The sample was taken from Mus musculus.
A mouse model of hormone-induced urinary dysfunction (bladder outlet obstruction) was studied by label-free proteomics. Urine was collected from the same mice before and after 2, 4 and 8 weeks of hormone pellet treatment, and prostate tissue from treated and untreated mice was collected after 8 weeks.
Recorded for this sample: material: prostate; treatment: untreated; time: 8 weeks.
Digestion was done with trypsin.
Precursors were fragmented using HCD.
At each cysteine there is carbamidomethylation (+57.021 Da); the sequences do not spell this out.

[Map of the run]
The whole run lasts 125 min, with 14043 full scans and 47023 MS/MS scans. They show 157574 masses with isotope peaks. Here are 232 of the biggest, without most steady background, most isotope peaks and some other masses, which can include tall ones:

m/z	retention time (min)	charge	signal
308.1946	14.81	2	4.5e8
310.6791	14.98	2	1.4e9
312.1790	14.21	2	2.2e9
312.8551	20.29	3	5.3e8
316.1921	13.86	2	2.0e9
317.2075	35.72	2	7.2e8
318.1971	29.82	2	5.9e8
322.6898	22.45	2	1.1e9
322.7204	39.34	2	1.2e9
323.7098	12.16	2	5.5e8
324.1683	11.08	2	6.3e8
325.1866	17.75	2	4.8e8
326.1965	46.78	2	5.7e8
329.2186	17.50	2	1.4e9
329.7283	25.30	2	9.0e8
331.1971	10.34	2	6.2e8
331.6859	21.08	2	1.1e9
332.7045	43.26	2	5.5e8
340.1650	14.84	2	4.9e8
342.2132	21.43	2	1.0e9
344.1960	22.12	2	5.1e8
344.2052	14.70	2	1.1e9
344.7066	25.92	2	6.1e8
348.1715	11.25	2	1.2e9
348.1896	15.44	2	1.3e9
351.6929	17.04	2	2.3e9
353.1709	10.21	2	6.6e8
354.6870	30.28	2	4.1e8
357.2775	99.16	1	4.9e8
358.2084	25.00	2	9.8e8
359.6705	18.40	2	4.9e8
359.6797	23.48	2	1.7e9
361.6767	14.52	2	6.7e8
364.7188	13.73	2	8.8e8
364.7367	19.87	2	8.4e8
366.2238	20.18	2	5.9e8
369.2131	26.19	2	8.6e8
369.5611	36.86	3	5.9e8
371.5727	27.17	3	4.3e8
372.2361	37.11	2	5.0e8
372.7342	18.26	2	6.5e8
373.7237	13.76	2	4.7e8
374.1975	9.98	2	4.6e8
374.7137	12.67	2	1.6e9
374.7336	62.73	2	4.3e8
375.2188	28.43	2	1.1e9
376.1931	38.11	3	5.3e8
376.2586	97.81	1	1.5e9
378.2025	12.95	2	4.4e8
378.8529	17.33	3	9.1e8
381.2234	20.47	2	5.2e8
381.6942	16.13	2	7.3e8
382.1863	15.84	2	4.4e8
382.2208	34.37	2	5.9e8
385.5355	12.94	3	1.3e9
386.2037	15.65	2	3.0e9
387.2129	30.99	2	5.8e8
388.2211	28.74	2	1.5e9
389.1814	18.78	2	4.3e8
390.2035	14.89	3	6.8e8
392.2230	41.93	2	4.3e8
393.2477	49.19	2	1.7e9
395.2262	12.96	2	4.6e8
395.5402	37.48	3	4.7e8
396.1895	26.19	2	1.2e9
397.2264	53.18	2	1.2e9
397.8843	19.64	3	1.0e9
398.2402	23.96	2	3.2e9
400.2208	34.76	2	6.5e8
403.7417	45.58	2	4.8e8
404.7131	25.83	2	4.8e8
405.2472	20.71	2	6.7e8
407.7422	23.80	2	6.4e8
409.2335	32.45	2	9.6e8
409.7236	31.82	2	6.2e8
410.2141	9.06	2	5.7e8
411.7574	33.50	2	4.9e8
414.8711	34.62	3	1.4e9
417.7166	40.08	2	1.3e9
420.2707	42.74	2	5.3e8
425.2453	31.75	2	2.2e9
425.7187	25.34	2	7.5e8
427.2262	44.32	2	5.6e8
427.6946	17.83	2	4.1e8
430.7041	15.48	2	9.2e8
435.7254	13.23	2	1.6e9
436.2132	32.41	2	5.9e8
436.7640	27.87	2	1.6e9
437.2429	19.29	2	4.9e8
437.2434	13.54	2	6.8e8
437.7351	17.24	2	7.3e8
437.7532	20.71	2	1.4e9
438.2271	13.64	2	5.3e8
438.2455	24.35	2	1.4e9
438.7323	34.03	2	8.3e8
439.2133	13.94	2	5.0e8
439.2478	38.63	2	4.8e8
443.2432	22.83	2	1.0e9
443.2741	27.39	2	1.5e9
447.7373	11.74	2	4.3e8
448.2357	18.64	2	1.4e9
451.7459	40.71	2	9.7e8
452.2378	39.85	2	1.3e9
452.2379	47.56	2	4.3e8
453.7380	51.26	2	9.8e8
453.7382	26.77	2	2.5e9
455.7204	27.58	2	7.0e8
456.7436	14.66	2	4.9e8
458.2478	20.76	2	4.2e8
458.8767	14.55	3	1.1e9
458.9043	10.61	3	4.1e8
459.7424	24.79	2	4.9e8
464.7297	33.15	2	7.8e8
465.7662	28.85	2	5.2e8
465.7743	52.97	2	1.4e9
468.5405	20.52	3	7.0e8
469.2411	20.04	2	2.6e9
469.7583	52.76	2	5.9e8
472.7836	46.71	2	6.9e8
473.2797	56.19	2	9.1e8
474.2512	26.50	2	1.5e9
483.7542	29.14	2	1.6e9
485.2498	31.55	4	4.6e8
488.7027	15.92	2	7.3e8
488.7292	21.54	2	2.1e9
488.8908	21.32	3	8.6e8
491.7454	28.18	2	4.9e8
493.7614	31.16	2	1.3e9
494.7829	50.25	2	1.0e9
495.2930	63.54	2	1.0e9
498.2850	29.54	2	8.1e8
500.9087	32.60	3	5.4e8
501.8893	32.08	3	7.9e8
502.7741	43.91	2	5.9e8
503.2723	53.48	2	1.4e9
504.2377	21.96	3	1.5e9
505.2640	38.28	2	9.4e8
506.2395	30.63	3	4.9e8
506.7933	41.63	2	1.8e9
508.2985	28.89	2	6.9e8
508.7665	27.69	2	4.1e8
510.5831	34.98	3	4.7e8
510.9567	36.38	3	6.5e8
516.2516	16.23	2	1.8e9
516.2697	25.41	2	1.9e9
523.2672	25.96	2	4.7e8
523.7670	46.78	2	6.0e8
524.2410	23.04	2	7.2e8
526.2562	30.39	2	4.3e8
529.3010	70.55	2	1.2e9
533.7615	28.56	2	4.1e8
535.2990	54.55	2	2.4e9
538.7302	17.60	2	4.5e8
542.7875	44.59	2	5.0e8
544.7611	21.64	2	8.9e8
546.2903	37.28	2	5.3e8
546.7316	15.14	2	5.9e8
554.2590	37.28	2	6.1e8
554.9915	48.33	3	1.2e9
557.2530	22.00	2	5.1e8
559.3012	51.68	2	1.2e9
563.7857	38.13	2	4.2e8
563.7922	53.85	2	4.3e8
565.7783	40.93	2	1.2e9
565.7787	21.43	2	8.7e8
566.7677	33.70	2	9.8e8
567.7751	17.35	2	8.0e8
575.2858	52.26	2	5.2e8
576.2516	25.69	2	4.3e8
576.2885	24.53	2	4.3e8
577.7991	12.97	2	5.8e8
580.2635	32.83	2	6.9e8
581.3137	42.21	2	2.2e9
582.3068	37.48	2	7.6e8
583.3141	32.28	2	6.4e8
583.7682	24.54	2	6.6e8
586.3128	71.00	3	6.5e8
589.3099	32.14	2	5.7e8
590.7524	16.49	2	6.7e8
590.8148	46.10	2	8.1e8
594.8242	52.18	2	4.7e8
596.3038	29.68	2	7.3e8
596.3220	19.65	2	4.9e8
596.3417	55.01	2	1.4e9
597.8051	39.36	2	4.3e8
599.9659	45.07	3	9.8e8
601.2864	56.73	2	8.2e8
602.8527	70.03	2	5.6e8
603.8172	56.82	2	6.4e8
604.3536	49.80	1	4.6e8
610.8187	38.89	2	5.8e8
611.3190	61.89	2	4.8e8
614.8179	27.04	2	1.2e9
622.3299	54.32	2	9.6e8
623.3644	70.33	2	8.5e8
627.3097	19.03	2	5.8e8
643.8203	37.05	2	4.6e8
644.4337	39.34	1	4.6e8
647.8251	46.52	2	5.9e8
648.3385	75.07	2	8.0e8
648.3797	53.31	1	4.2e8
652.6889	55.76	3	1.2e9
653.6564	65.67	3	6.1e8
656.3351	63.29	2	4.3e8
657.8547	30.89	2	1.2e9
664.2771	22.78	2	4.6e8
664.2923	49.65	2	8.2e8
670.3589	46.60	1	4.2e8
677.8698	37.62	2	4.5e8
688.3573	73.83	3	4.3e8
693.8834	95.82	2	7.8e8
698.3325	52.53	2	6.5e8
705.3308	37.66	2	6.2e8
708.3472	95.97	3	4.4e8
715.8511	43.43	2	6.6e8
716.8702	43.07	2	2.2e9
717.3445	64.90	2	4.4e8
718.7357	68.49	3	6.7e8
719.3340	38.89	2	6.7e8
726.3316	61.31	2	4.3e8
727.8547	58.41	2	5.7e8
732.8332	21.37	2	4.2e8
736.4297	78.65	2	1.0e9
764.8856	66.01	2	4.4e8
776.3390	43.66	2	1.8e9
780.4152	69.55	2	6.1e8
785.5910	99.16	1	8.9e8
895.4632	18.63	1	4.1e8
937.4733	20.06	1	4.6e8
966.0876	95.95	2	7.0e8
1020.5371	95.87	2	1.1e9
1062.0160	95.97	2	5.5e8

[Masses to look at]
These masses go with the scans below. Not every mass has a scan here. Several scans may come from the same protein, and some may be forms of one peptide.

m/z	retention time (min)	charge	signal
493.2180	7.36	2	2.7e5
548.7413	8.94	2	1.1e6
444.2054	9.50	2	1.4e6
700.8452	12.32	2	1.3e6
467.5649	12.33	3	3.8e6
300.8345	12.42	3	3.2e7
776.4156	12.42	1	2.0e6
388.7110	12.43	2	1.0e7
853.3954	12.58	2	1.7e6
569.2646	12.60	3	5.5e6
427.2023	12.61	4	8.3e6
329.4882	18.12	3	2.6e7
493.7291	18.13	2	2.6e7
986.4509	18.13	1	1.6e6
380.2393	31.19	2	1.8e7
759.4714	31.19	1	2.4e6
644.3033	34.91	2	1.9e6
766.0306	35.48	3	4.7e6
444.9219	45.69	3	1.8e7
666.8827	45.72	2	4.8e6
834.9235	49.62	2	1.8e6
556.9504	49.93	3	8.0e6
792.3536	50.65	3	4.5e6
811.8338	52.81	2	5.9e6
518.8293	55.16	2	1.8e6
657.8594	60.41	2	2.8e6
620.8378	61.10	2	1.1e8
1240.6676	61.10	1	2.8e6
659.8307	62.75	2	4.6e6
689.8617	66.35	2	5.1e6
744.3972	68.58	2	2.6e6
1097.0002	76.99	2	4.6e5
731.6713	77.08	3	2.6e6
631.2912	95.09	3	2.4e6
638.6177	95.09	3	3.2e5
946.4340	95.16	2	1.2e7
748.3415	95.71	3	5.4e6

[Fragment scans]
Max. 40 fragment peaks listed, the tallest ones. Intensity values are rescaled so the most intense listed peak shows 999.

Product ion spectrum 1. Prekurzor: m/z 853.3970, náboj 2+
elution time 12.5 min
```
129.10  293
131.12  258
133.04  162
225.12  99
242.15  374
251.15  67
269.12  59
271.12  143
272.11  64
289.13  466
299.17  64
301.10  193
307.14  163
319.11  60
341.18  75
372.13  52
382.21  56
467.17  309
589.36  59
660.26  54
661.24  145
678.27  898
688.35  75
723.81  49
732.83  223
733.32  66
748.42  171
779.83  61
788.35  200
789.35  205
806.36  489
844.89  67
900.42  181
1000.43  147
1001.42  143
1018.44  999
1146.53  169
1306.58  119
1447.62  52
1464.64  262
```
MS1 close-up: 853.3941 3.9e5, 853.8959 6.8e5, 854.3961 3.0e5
Possible peptides:
  LQGTCKPDKPNCCK: secure, 99%
Annotation:
* 129.10 = y1-H2O
* 133.04 = imm C(cam)
* 225.12 = b2-NH3
* 242.15 = b2
* 289.13 = y2-H2O
* 299.17 = b3
* 301.10 = GTC-H2O internal
* 307.14 = y2
* 319.11 = GTC internal
* 341.18 = KPD internal
* 372.13 = PNC internal
* 382.21 = b4-H2O
* 467.17 = y3
* 661.24 = y5-NH3
* 678.27 = y5
* 688.35 = b6
* 723.81 = y12-H2O^2
* 732.83 = y12^2
* 806.36 = y6
* 900.42 = b8
* 1000.43 = y8-H2O
* 1001.42 = y8-NH3
* 1018.44 = y8
* 1146.53 = y9
* 1306.58 = y10
* 1447.62 = y12-NH3
* 1464.64 = y12

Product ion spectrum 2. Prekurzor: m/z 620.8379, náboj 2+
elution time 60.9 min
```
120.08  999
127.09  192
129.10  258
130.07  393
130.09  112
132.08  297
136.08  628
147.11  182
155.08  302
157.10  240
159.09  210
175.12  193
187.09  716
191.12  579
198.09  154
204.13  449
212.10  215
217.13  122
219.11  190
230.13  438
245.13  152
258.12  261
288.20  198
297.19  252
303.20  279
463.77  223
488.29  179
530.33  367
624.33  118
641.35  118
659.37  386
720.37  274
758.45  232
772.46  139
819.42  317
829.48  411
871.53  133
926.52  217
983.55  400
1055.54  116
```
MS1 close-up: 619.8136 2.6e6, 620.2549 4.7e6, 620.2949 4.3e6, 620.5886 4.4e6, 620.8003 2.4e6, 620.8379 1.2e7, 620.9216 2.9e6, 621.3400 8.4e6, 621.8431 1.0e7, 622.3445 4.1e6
Possible peptides:
  AWGPGLEGGIVGK: secure, 99%
Annotation:
* 129.10 = y1-H2O
* 130.09 = y1-NH3
* 147.11 = y1
* 159.09 = imm W
* 204.13 = y2
* 212.10 = GPG internal
* 230.13 = a2
* 258.12 = b2
* 303.20 = y3
* 463.77 = y10^2
* 530.33 = y6
* 641.35 = y7-H2O
* 659.37 = y7
* 772.46 = y8
* 829.48 = y9
* 926.52 = y10
* 983.55 = y11

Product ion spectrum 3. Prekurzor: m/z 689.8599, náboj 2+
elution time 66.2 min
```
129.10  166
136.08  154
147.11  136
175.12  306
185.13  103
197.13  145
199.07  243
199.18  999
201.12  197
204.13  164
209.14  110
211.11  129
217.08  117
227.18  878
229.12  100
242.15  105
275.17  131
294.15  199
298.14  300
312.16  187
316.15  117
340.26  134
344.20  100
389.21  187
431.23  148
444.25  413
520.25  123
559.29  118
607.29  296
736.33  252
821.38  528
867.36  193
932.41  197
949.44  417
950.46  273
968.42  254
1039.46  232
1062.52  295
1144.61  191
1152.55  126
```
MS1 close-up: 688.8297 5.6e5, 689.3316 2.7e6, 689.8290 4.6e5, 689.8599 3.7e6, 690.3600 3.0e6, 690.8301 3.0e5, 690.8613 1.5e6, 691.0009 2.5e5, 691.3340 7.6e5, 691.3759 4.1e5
Possible peptides:
  LLLATMESMNAGK: secure, 99%
Annotation:
* 129.10 = y1-H2O
* 147.11 = y1
* 185.13 = LA internal
* 199.07 = ES-H2O internal
* 199.18 = a2
* 204.13 = y2
* 217.08 = ES internal
* 227.18 = b2
* 275.17 = y3
* 340.26 = b3
* 389.21 = y4
* 520.25 = y5
* 607.29 = y6
* 736.33 = y7
* 867.36 = y8
* 968.42 = y9
* 1039.46 = y10
* 1152.55 = y11

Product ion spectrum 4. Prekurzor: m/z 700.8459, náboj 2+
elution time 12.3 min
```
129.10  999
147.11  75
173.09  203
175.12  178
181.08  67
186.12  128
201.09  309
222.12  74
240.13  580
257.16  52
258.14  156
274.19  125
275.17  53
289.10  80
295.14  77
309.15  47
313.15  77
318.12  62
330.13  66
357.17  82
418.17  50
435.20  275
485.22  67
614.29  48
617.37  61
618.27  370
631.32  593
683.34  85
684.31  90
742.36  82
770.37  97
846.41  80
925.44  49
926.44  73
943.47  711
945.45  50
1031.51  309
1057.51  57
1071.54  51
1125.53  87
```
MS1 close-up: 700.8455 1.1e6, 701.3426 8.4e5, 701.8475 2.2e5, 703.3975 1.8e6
Possible peptides:
  AEEKPSQPVCQK: secure, 99%
Annotation:
* 129.10 = y1-H2O
* 147.11 = y1
* 173.09 = a2
* 201.09 = b2
* 258.14 = y2-NH3
* 275.17 = y2
* 289.10 = CQ internal
* 295.14 = PSQ-H2O internal
* 313.15 = PSQ internal
* 330.13 = b3
* 418.17 = y3-NH3
* 435.20 = y3
* 485.22 = QPVC internal
* 614.29 = y5-NH3
* 631.32 = y5
* 742.36 = y6-NH3
* 770.37 = b7
* 846.41 = y7
* 926.44 = y8-NH3
* 943.47 = y8

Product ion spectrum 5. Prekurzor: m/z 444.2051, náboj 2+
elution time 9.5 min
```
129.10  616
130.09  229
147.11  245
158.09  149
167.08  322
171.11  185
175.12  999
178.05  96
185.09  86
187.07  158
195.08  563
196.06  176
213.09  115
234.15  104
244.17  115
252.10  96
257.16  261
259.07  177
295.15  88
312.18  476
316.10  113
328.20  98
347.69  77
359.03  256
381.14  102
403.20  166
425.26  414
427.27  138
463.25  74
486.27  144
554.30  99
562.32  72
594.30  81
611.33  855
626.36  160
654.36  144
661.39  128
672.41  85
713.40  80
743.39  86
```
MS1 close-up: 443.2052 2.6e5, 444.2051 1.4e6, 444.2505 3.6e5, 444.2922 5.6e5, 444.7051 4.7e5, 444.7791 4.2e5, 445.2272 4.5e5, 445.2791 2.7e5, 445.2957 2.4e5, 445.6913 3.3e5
Possible peptides:
  EM(+15.99)GEIHR: secure, 99%
Annotation:
* 158.09 = y1-NH3
* 175.12 = y1
* 187.07 = GE internal
* 213.09 = b2-CH4SO
* 259.07 = b2-H2O
* 295.15 = y2-NH3
* 312.18 = y2
* 316.10 = b3-H2O
* 425.26 = y3
* 554.30 = y4
* 594.30 = y5-NH3
* 611.33 = y5

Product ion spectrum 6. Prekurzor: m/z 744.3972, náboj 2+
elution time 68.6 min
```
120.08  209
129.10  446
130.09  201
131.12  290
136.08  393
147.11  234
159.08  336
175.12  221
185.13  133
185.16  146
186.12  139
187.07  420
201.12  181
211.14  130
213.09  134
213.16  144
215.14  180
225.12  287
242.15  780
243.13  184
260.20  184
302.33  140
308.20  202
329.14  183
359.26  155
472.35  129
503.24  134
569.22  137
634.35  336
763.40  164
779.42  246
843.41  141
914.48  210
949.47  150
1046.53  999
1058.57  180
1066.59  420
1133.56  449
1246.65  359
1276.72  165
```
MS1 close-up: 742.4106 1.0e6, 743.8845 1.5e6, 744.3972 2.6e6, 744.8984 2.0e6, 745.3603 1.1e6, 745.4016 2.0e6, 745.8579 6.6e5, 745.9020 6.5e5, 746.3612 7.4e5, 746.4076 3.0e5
Possible peptides:
  LQLSPWESSVVSR: secure, 99%
Annotation:
* 175.12 = y1
* 225.12 = b2-NH3
* 242.15 = b2
* 634.35 = y6
* 763.40 = y7
* 949.47 = y8
* 1046.53 = y9
* 1133.56 = y10
* 1246.65 = y11

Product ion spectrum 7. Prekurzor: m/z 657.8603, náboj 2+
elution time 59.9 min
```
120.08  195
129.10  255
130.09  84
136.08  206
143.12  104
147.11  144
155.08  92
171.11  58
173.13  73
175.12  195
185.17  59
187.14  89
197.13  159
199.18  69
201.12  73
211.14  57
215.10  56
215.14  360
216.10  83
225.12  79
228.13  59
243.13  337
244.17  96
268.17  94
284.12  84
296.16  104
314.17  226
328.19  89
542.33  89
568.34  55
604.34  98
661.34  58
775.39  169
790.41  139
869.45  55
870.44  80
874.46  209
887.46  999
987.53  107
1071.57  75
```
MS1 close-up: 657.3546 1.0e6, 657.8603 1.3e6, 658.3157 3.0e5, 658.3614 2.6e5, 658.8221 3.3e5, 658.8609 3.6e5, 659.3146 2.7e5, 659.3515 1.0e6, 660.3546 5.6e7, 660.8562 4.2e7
Possible peptides:
  VDILVNNAAVMR: probable, 95%
Annotation:
* 175.12 = y1
* 215.10 = b2
* 328.19 = b3
* 661.34 = y6
* 775.39 = y7
* 874.46 = y8
* 987.53 = y9
Another precursor seems to contribute: ELALPGELTQSR (2+, m/z 657.36): b2 243.13, b3 314.17, y5 604.34, y7 790.41, y8 887.46, y10 1071.57

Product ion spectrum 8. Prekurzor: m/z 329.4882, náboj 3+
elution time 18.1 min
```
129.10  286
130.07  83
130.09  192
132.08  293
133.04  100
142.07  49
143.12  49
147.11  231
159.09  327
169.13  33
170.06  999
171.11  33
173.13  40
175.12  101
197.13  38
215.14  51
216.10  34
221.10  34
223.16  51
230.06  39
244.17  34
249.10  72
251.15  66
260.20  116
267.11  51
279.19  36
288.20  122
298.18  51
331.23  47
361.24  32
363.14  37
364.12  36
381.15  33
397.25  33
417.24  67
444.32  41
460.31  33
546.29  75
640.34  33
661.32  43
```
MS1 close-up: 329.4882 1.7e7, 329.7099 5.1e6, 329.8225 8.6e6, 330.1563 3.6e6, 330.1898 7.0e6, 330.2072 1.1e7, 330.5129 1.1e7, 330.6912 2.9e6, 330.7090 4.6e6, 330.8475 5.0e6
Possible peptides:
  WCNEHLK: secure, 99%
Annotation:
* 129.10 = y1-H2O
* 130.09 = y1-NH3
* 133.04 = imm C(cam)
* 147.11 = y1
* 159.09 = imm W
* 260.20 = y2
* 363.14 = NEH-H2O internal
* 381.15 = NEH internal
* 397.25 = y3
* 640.34 = y5

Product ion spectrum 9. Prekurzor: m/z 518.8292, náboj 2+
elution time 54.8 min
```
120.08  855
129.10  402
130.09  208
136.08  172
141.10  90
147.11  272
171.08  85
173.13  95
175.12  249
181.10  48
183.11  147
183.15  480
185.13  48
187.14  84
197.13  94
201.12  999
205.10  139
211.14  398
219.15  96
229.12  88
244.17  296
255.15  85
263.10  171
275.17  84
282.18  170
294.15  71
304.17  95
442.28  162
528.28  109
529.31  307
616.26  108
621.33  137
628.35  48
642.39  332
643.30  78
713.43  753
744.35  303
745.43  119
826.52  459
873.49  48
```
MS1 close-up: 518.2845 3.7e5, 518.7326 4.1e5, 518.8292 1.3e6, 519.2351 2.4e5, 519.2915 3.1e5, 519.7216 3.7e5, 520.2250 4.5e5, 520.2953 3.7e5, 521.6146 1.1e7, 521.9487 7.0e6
Possible peptides:
  LPLAISPVAR: probable, 90%
Annotation:
* 175.12 = y1
* 183.15 = a2
* 211.14 = b2
* 282.18 = PLA internal
* 442.28 = y4
* 529.31 = y5
* 642.39 = y6
* 713.43 = y7
* 826.52 = y8

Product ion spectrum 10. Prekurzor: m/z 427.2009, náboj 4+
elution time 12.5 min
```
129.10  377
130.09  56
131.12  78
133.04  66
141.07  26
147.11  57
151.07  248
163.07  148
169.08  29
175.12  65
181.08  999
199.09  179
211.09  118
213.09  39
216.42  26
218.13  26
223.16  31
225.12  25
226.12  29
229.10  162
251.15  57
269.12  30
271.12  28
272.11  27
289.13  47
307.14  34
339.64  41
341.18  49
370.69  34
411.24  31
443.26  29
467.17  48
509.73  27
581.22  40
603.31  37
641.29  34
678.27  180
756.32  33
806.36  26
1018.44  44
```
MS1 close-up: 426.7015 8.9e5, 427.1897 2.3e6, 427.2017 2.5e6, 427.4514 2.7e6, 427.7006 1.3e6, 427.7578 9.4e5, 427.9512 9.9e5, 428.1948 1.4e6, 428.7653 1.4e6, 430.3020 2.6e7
The same neutral mass as scan 1, at another charge and at about the same time. Recurring here: scan 1's y2, y3, y5, y6 and y8.
Possible peptides:
  LQGTCKPDKPNCCK: secure, 99%
Annotation:
* 129.10 = y1-H2O
* 130.09 = y1-NH3
* 133.04 = imm C(cam)
* 147.11 = y1
* 225.12 = b2-NH3
* 289.13 = y2-H2O
* 307.14 = y2
* 339.64 = y5^2
* 467.17 = y3
* 509.73 = y8^2
* 581.22 = y4
* 678.27 = y5
* 806.36 = y6
* 1018.44 = y8

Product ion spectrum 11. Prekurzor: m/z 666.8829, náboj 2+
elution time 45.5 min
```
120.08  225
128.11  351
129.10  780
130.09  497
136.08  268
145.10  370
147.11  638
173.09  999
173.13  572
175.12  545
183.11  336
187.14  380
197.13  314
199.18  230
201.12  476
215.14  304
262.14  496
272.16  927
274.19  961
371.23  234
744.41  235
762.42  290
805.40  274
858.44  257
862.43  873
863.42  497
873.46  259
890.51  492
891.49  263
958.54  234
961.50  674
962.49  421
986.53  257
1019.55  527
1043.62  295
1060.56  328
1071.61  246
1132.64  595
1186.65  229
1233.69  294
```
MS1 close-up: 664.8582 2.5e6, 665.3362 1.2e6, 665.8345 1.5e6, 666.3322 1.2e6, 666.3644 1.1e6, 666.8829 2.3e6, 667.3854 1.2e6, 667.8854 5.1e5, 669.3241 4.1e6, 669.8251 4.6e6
Possible peptides:
  VTLEYRPVIDK: probable, 90%
Annotation:
* 129.10 = y1-H2O
* 130.09 = y1-NH3
* 136.08 = imm Y
* 147.11 = y1
* 173.13 = a2
* 183.11 = b2-H2O
* 201.12 = b2
* 262.14 = y2
* 744.41 = b6-H2O
* 762.42 = b6
* 890.51 = y7
* 958.54 = b8
* 1019.55 = y8
* 1132.64 = y9
* 1186.65 = b10
* 1233.69 = y10

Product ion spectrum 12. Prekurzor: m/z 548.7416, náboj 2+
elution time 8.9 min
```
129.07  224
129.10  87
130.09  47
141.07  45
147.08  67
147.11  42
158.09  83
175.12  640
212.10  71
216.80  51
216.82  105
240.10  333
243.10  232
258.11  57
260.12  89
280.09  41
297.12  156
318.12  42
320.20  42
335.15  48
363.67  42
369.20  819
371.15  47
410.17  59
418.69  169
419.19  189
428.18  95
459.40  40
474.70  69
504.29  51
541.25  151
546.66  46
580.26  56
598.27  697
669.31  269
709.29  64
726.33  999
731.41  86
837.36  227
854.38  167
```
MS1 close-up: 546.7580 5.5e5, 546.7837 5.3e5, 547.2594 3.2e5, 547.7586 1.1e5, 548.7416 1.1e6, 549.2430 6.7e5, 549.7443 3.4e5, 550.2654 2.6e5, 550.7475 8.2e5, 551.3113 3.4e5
Possible peptides:
  (+42.01)-AEQGAGGDGHR: secure, 99%
Annotation:
* 129.07 = GA internal
* 158.09 = y1-NH3
* 175.12 = y1
* 240.10 = EQ-H2O internal
* 243.10 = b2
* 258.11 = EQ internal
* 335.15 = y7^2
* 363.67 = y8^2
* 369.20 = y3
* 371.15 = b3
* 418.69 = y9-H2O^2
* 419.19 = y9-NH3^2
* 428.18 = b4
* 541.25 = y5
* 580.26 = y6-H2O
* 598.27 = y6
* 669.31 = y7
* 709.29 = y8-NH3
* 726.33 = y8
* 837.36 = y9-NH3
* 854.38 = y9

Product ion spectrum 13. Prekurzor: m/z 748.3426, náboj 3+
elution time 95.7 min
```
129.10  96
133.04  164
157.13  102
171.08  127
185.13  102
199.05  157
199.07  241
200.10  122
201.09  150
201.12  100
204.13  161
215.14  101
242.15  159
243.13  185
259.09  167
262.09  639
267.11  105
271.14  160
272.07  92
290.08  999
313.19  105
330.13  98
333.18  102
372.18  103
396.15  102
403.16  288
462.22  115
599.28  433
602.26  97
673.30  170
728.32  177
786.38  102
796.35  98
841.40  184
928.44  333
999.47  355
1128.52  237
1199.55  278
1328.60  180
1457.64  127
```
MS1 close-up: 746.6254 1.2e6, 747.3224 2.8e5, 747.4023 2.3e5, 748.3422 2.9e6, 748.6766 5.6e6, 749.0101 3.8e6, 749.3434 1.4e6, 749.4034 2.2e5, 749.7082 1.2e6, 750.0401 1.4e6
Possible peptides:
  CELQAALEEAEASLEHEEGK: uncertain, 50%
  CEIQAALEEAEASLEHEEGK: uncertain, 50%
Mass alone cannot separate the I and L versions.
Annotation (best match):
* 129.10 = y1-H2O
* 133.04 = a1
* 157.13 = AL-CO internal
* 185.13 = AL internal
* 200.10 = QA internal
* 201.09 = EA internal
* 201.12 = SL internal
* 204.13 = y2
* 215.14 = EL-CO internal
* 242.15 = LQ internal
* 243.13 = EL internal
* 259.09 = EE internal
* 262.09 = a2
* 267.11 = EH internal
* 271.14 = QAA internal
* 272.07 = b2-H2O
* 290.08 = b2
* 313.19 = LQA internal
* 330.13 = EEA internal
* 333.18 = y3
* 372.18 = LEE internal
* 396.15 = EHE internal
* 403.16 = b3
* 462.22 = y4
* 599.28 = y5
* 602.26 = b5
* 673.30 = b6
* 728.32 = y6
* 786.38 = b7
* 841.40 = y7
* 928.44 = y8
* 999.47 = y9
* 1128.52 = y10
* 1199.55 = y11
* 1328.60 = y12
* 1457.64 = y13

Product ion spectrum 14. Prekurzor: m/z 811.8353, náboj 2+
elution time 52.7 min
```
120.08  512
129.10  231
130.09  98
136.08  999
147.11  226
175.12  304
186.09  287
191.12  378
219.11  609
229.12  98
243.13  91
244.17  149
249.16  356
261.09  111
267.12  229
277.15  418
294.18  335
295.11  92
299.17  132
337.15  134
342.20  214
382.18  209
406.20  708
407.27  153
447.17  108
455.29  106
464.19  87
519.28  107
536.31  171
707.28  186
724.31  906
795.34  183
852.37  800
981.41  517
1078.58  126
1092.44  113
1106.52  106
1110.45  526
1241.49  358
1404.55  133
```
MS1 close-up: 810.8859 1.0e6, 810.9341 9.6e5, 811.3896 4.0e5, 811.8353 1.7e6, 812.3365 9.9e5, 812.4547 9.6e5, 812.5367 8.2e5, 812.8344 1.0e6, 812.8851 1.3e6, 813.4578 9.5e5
Possible peptides:
  AFYMEEGAPYCER: secure, 99%
Annotation:
* 120.08 = imm F
* 136.08 = imm Y
* 175.12 = y1
* 191.12 = a2
* 219.11 = b2
* 261.09 = ME internal
* 267.12 = YM-CO internal
* 295.11 = YM internal
* 382.18 = b3
* 447.17 = y3-NH3
* 464.19 = y3
* 707.28 = y5-NH3
* 724.31 = y5
* 795.34 = y6
* 852.37 = y7
* 981.41 = y8
* 1092.44 = y9-H2O
* 1110.45 = y9
* 1241.49 = y10
* 1404.55 = y11

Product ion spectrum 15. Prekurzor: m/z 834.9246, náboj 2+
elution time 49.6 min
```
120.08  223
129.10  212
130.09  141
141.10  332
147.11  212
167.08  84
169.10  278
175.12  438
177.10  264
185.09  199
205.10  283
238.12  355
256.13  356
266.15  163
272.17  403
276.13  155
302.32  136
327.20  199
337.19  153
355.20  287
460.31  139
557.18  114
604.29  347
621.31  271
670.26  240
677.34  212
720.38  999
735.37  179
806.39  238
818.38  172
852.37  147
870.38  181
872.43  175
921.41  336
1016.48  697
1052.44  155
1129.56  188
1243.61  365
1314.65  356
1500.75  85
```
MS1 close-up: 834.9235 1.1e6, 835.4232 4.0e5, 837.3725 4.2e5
Possible peptides:
  APSVANIGSHCDLSLK: secure, 99%
Annotation:
* 129.10 = y1-H2O
* 130.09 = y1-NH3
* 141.10 = a2
* 147.11 = y1
* 167.08 = PS-H2O internal
* 169.10 = b2
* 185.09 = PS internal
* 238.12 = b3-H2O
* 256.13 = b3
* 327.20 = a4
* 337.19 = b4-H2O
* 355.20 = b4
* 460.31 = y4
* 735.37 = y6
* 872.43 = y7
* 1016.48 = y9
* 1129.56 = y10
* 1243.61 = y11
* 1314.65 = y12
* 1500.75 = y14

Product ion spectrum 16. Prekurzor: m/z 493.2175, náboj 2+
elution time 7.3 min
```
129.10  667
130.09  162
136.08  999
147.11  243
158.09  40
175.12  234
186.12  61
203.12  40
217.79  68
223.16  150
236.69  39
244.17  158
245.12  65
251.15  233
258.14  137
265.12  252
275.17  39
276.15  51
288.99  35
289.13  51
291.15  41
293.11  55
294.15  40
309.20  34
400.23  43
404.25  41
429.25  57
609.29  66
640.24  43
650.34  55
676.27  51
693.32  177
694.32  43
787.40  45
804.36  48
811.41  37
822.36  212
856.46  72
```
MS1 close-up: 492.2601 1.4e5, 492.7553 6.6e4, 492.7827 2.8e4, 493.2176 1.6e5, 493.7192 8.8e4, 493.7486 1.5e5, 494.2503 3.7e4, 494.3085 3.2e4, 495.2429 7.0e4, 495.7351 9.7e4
Possible peptides:
  YEECKEK: secure, 99%
Annotation:
* 129.10 = y1-H2O
* 130.09 = y1-NH3
* 136.08 = imm Y
* 147.11 = y1
* 258.14 = y2-H2O
* 265.12 = a2
* 276.15 = y2
* 289.13 = CK internal
* 293.11 = b2
* 404.25 = y3
* 693.32 = y5
* 804.36 = y6-H2O
* 822.36 = y6

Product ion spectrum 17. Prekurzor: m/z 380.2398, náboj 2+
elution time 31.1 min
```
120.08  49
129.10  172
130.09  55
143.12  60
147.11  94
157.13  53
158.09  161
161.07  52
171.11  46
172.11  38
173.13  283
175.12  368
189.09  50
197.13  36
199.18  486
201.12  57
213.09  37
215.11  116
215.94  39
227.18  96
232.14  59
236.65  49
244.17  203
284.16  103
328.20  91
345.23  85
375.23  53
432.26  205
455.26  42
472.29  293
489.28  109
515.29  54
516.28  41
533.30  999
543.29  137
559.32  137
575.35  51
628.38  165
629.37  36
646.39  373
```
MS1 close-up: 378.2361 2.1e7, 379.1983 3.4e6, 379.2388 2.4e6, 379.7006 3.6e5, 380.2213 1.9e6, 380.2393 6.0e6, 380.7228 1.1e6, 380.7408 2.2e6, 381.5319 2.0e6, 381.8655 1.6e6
Possible peptides:
  ILTSLGR: probable, 95%
Annotation:
* 143.12 = LG-CO internal
* 158.09 = y1-NH3
* 171.11 = LG internal
* 173.13 = SL-CO internal
* 175.12 = y1
* 189.09 = TS internal
* 199.18 = a2
* 201.12 = SL internal
* 215.11 = y2-NH3
* 227.18 = b2
* 232.14 = y2
* 328.20 = y3-NH3
* 345.23 = y3
* 432.26 = y4
* 515.29 = y5-H2O
* 533.30 = y5
* 628.38 = y6-H2O
* 646.39 = y6

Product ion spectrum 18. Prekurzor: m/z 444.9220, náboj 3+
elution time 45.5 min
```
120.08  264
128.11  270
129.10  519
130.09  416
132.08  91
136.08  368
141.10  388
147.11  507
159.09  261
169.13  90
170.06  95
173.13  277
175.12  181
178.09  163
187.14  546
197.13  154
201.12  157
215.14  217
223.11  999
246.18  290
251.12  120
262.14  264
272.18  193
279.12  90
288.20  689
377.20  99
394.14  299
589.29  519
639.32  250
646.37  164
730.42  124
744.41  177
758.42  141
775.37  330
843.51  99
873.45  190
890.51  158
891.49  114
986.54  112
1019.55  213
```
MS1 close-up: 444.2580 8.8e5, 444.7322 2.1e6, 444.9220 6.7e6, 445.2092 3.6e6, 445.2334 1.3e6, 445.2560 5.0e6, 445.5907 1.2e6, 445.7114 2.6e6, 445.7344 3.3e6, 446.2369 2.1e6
Same neutral mass as scan 11, at another charge and at about the same time. The peaks in common include that scan's b2, y1, y2, y7 and y8.
Possible peptides:
  VTLEYRPVIDK: secure, 99%
Annotation:
* 129.10 = y1-H2O
* 130.09 = y1-NH3
* 136.08 = imm Y
* 147.11 = y1
* 173.13 = a2
* 201.12 = b2
* 262.14 = y2
* 744.41 = b6-H2O
* 890.51 = y7
* 1019.55 = y8

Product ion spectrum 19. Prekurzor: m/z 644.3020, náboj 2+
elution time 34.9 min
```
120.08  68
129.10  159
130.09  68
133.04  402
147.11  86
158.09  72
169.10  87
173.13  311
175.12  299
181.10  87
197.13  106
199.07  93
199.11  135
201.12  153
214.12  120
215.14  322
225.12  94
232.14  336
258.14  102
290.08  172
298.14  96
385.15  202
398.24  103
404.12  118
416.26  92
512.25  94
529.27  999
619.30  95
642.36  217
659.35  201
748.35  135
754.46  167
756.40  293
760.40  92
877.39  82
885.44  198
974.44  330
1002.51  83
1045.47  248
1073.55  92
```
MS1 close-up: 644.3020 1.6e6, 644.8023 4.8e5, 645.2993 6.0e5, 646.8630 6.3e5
Possible peptides:
  ELCENLPAEGR: secure, 99%
Annotation:
* 133.04 = imm C(cam)
* 158.09 = y1-NH3
* 169.10 = PA internal
* 175.12 = y1
* 215.14 = a2
* 225.12 = b2-H2O
* 232.14 = y2
* 290.08 = CE internal
* 298.14 = PAE internal
* 385.15 = b3-H2O
* 404.12 = CEN internal
* 512.25 = y5-NH3
* 529.27 = y5
* 642.36 = y6
* 756.40 = y7
* 885.44 = y8
* 1045.47 = y9

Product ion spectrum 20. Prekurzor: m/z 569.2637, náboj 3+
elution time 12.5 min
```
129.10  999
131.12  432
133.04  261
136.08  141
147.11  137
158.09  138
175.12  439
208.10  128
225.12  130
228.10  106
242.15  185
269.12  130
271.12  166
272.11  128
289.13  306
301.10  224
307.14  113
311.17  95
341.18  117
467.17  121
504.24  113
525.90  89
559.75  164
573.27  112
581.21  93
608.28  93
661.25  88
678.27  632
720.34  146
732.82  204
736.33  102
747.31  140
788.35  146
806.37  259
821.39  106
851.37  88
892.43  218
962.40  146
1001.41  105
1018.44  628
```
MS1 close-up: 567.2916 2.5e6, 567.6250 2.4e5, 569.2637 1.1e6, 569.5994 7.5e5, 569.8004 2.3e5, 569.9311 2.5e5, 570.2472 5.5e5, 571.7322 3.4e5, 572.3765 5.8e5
The same neutral mass as scan 10, in a different charge state and at about the same time. Recurring here: scan 10's y1, y2, y3, y4, y5, y6 and y8.
Possible peptides:
  LQGTCKPDKPNCCK: secure, 99%
Annotation:
* 129.10 = y1-H2O
* 133.04 = imm C(cam)
* 147.11 = y1
* 225.12 = b2-NH3
* 242.15 = b2
* 289.13 = y2-H2O
* 307.14 = y2
* 341.18 = KPD internal
* 467.17 = y3
* 581.21 = y4
* 661.25 = y5-NH3
* 678.27 = y5
* 732.82 = y12^2
* 788.35 = y13-NH3^2
* 806.37 = y6
* 1001.41 = y8-NH3
* 1018.44 = y8

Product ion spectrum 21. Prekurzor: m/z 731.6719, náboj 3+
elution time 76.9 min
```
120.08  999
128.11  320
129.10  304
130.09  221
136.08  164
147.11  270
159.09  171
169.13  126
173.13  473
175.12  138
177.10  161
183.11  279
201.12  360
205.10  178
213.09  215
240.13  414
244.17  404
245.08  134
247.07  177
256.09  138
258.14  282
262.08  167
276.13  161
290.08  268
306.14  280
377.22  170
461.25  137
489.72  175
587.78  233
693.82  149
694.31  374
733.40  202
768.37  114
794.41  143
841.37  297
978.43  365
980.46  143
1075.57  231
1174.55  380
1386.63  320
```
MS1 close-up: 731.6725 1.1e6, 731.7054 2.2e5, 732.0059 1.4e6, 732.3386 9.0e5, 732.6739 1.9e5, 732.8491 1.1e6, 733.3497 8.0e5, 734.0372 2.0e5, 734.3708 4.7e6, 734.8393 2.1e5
Possible peptides:
  VTGFLCEPDPVHFSEAMEK: probable, 90%
Annotation:
* 120.08 = imm F
* 129.10 = y1-H2O
* 130.09 = y1-NH3
* 147.11 = y1
* 173.13 = a2
* 177.10 = GF-CO internal
* 183.11 = b2-H2O
* 201.12 = b2
* 205.10 = GF internal
* 213.09 = PD internal
* 240.13 = b3-H2O
* 258.14 = b3
* 262.08 = CE-CO internal
* 290.08 = CE internal
* 306.14 = TGF internal
* 489.72 = y8^2
* 587.78 = y10^2
* 693.82 = y12^2
* 694.31 = y6
* 841.37 = y7
* 978.43 = y8
* 1174.55 = y10
* 1386.63 = y12

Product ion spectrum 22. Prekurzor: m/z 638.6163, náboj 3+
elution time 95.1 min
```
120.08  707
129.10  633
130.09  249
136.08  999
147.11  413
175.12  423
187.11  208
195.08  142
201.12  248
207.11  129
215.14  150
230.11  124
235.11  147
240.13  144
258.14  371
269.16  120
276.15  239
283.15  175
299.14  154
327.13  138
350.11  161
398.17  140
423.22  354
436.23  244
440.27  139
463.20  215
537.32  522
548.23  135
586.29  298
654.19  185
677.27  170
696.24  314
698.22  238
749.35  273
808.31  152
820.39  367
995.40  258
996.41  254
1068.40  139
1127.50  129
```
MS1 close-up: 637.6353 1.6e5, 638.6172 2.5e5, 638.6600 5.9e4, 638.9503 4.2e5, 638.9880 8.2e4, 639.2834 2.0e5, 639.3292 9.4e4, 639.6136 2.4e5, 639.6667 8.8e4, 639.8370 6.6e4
Possible peptides:
  TQDDVDIADVAYYFEK + a sodium ion in place of a proton (+21.982 Da) (site open): probable, 90%
Annotation:
* 120.08 = imm F
* 129.10 = y1-H2O
* 130.09 = y1-NH3
* 136.08 = imm Y
* 147.11 = y1
* 207.11 = AY-CO internal
* 230.11 = b2
* 235.11 = AY internal
* 258.14 = y2-H2O
* 276.15 = y2
* 327.13 = b3-H2O
* 398.17 = AYY internal
* 423.22 = y3
* 586.29 = y4
* 696.24 = b6
* 749.35 = y5
* 820.39 = y6
* 995.40 = b9

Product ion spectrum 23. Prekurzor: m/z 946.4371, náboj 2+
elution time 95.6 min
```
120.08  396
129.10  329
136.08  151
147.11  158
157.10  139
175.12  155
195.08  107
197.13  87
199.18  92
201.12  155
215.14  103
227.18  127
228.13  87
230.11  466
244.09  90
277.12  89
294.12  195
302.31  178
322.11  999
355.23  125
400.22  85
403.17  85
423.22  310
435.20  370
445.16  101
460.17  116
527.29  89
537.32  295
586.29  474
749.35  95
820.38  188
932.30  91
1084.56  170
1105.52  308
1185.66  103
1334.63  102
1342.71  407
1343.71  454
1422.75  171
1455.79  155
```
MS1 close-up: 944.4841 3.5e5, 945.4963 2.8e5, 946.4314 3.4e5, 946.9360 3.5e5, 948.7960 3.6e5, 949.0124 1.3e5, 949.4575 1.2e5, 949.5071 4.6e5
Compared with scan 22, the neutral mass is about 21.97 Da lighter. The peaks in common include that scan's b2, y1, y3, y4, y5 and y6.
Possible peptides:
  TQDDVDIADVAYYFEK: secure, 99%
Annotation:
* 120.08 = imm F
* 129.10 = y1-H2O
* 136.08 = imm Y
* 147.11 = y1
* 230.11 = b2
* 423.22 = y3
* 445.16 = DDVD internal
* 460.17 = b4
* 586.29 = y4
* 749.35 = y5
* 820.38 = y6
* 1105.52 = y9

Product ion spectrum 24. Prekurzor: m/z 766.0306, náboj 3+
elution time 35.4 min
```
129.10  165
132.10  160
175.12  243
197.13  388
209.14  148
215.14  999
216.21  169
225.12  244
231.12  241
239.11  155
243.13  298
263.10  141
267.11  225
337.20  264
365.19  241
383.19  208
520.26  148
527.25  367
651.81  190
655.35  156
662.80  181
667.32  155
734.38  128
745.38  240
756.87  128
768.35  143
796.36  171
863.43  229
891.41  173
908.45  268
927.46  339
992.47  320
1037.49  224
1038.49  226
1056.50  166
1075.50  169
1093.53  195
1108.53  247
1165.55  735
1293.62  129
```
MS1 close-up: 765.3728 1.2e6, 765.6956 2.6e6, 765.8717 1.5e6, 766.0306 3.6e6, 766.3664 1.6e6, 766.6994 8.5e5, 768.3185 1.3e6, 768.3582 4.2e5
Possible peptides: unknown
Seems to contain ions of: IGGHGAEYGAEALER (2+, m/z 765.37): y1 175.12, y7 745.38, y8 908.45, y9 1037.49, y10 1108.53, y11 1165.55

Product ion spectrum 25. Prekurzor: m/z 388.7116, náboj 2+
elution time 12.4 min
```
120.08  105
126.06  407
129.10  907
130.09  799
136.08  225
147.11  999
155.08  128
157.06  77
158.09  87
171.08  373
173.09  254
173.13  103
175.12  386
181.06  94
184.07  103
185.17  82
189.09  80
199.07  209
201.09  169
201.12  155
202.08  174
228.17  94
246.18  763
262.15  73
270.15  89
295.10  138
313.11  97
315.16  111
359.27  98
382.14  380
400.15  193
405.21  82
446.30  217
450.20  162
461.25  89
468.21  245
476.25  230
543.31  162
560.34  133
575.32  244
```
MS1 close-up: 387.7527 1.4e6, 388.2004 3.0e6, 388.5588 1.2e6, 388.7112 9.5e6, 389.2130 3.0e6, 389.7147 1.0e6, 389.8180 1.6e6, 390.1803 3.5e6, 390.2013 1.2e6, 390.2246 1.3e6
Possible peptides:
  ESNSIVK: probable, 95%
Annotation:
* 129.10 = y1-H2O
* 130.09 = y1-NH3
* 147.11 = y1
* 189.09 = a2
* 199.07 = b2-H2O
* 228.17 = y2-H2O
* 246.18 = y2
* 313.11 = b3-H2O
* 315.16 = NSI internal
* 359.27 = y3
* 400.15 = b4-H2O
* 446.30 = y4
* 543.31 = y5-NH3
* 560.34 = y5

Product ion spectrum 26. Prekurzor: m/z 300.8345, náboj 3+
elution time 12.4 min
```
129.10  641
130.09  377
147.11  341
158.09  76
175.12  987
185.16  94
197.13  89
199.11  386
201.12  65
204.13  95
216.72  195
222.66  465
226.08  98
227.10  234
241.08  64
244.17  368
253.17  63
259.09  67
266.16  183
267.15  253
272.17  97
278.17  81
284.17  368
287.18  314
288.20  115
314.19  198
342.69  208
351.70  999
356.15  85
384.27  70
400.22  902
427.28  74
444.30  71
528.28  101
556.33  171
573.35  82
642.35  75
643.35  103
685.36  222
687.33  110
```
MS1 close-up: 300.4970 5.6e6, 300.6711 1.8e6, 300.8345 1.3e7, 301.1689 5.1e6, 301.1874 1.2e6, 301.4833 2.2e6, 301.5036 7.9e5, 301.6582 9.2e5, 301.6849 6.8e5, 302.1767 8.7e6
Possible peptides:
  TPEEIRR: uncertain, 50%
  TPEELRR: uncertain, 50%
Mass alone cannot separate the I and L versions.
Annotation (best match):
* 158.09 = y1-NH3
* 175.12 = y1
* 199.11 = b2
* 222.66 = y3^2
* 227.10 = PE internal
* 241.08 = EE-H2O internal
* 259.09 = EE internal
* 267.15 = y6^3
* 278.17 = y4-H2O^2
* 287.18 = y4^2
* 314.19 = y2-NH3
* 342.69 = y5-H2O^2
* 351.70 = y5^2
* 356.15 = PEE internal
* 400.22 = y6^2
* 427.28 = y3-NH3
* 444.30 = y3
* 528.28 = EEIR internal
* 556.33 = y4-NH3
* 573.35 = y4
* 685.36 = y5-NH3

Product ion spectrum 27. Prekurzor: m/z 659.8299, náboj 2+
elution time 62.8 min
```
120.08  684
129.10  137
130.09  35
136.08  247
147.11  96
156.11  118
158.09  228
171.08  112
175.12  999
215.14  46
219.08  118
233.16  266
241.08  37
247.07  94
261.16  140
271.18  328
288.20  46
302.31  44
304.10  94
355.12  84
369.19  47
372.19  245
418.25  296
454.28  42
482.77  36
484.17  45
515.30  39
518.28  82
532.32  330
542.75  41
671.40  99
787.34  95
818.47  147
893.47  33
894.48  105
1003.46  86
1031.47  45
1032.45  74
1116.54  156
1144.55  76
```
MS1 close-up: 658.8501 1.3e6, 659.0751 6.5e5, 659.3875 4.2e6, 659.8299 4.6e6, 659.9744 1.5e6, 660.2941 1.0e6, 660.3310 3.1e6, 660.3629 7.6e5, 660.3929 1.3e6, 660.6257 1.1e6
Possible peptides:
  (-17.03)-QNEEFRPFIR: secure, 99%
Annotation:
* 120.08 = imm F
* 158.09 = y1-NH3
* 175.12 = y1
* 233.16 = FI-CO internal
* 261.16 = FI internal
* 271.18 = y2-NH3
* 288.20 = y2
* 355.12 = b3
* 418.25 = y6^2
* 482.77 = y7^2
* 484.17 = b4
* 515.30 = y4-NH3
* 532.32 = y4
* 671.40 = y5-NH3
* 787.34 = b6
* 818.47 = y6-NH3
* 1003.46 = a8
* 1031.47 = b8
* 1116.54 = a9
* 1144.55 = b9

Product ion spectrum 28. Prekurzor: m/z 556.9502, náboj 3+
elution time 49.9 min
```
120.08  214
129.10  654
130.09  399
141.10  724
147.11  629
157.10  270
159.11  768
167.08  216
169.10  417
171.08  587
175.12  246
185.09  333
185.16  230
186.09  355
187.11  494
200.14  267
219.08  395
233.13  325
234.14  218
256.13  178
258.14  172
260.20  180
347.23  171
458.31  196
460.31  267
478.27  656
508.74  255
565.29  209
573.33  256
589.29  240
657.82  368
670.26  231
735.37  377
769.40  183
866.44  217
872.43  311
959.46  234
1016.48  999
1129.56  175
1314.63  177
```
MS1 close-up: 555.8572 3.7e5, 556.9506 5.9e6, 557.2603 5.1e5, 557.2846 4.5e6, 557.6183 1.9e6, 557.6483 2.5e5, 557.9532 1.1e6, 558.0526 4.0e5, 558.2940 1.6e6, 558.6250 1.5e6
The same neutral mass as scan 15, at another charge and at about the same time. Recurring here: that scan's b3, y1, y4, y6, y7, y9, y10 and y12.
Possible peptides:
  APSVANIGSHCDLSLK: secure, 99%
Annotation:
* 129.10 = y1-H2O
* 130.09 = y1-NH3
* 141.10 = a2
* 147.11 = y1
* 157.10 = PS-CO internal
* 159.11 = SV-CO internal
* 167.08 = PS-H2O internal
* 169.10 = b2
* 185.09 = PS internal
* 186.09 = AN internal
* 187.11 = SV internal
* 256.13 = b3
* 258.14 = SVA internal
* 260.20 = y2
* 347.23 = y3
* 460.31 = y4
* 508.74 = y9^2
* 565.29 = y10^2
* 657.82 = y12^2
* 735.37 = y6
* 872.43 = y7
* 959.46 = y8
* 1016.48 = y9
* 1129.56 = y10
* 1314.63 = y12

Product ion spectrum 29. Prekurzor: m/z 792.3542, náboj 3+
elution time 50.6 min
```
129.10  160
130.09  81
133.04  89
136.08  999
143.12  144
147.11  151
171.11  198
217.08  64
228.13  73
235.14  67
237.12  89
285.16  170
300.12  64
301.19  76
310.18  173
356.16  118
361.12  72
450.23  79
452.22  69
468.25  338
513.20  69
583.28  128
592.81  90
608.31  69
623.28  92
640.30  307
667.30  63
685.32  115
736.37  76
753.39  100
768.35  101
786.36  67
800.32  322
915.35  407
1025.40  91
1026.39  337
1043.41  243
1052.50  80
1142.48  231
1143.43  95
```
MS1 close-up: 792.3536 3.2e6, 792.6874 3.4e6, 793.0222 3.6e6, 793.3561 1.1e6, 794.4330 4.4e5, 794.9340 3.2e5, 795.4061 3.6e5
Possible peptides:
  VANPSGNLTDTYVQDCGDGTYK: secure, 99%
Annotation:
* 129.10 = y1-H2O
* 130.09 = y1-NH3
* 133.04 = imm C(cam)
* 136.08 = imm Y
* 143.12 = a2
* 147.11 = y1
* 171.11 = b2
* 217.08 = TD internal
* 228.13 = NL internal
* 285.16 = b3
* 310.18 = y2
* 356.16 = NPSG internal
* 450.23 = y4-H2O
* 452.22 = b5-NH3
* 468.25 = y4
* 513.20 = y9-H2O^2
* 583.28 = y5
* 623.28 = b7-NH3
* 736.37 = b8-NH3
* 753.39 = b8
* 800.32 = y7
* 915.35 = y8
* 1025.40 = y9-H2O
* 1026.39 = y9-NH3
* 1043.41 = y9
* 1052.50 = b11-H2O
* 1142.48 = y10

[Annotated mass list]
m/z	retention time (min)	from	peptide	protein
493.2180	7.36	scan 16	YEECKEK	Gspt1 (or a close relative)
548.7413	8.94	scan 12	(+42.01)-AEQGAGGDGHR	Map7
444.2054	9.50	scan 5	EM(+15.99)GEIHR	Epcam
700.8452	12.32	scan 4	AEEKPSQPVCQK	Tbl2
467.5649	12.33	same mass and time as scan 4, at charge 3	AEEKPSQPVCQK	Tbl2
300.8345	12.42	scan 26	TPEEIRR (I or L uncertain)	Actn3 (or a close relative)
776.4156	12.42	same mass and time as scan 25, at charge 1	ESNSIVK	Copb2
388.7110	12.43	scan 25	ESNSIVK	Copb2
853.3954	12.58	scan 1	LQGTCKPDKPNCCK	Defb1
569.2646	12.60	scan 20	LQGTCKPDKPNCCK	Defb1
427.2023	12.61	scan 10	LQGTCKPDKPNCCK	Defb1
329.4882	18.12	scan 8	WCNEHLK	Flna (or a close relative)
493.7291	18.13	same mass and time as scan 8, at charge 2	WCNEHLK	Flna (or a close relative)
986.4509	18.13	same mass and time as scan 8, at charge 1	WCNEHLK	Flna (or a close relative)
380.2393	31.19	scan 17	ILTSLGR	Defb1 (or a close relative)
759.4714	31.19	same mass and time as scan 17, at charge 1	ILTSLGR	Defb1 (or a close relative)
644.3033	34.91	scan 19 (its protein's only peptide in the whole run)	ELCENLPAEGR	Ppp2r1b (rests on one peptide)
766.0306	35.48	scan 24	unknown	-
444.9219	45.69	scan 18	VTLEYRPVIDK	Sdha
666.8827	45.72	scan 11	VTLEYRPVIDK	Sdha
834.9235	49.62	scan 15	APSVANIGSHCDLSLK	Flna
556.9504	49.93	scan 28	APSVANIGSHCDLSLK	Flna
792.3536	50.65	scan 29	VANPSGNLTDTYVQDCGDGTYK	Flna
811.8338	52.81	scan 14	AFYMEEGAPYCER	Pdlim7
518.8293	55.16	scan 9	LPLAISPVAR	-
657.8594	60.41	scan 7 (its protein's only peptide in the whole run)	VDILVNNAAVMR	Rdh13 (rests on one peptide)
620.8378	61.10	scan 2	AWGPGLEGGIVGK	Flna
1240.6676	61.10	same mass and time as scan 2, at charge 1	AWGPGLEGGIVGK	Flna
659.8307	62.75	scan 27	(-17.03)-QNEEFRPFIR	Rer1
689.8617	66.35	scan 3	LLLATMESMNAGK	Aldh1a7
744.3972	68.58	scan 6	LQLSPWESSVVSR	Map7
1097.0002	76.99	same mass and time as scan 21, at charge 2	VTGFLCEPDPVHFSEAMEK	Alg2
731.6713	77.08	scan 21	VTGFLCEPDPVHFSEAMEK	Alg2
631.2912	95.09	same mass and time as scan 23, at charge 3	TQDDVDIADVAYYFEK	Epcam
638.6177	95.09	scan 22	TQDDVDIADVAYYFEK, carrying a sodium ion in place of a proton (+21.982 Da) at an undetermined site	Epcam
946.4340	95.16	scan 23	TQDDVDIADVAYYFEK	Epcam
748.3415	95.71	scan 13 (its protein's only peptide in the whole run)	CELQAALEEAEASLEHEEGK (I or L uncertain)	Myh2 (or a close relative) (rests on one peptide)

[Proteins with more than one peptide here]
- Scans 1, 10, 17 and 20: 2 peptides of Beta-defensin 1 (Defb1, P56386). These scans cover residues 24-30 and 55-68 of its 69 residues. 1 of the peptides could also come from a close relative.
- Scans 2, 8, 15, 28 and 29: 4 peptides of Filamin-A (Flna, Q8BTM8). These scans cover residues 52-58, 581-593, 1297-1318 and 2150-2165 of its 2647 residues. 1 of the peptides could also come from a close relative.
- Scans 5, 22 and 23: 2 peptides of Epithelial cell adhesion molecule (Epcam, Q99JW5). These scans cover residues 203-218 and 305-311 of its 315 residues.
- Scans 6 and 12: 2 peptides of Ensconsin (Map7, O88735). These scans cover residues 2-12 and 216-228 of its 730 residues.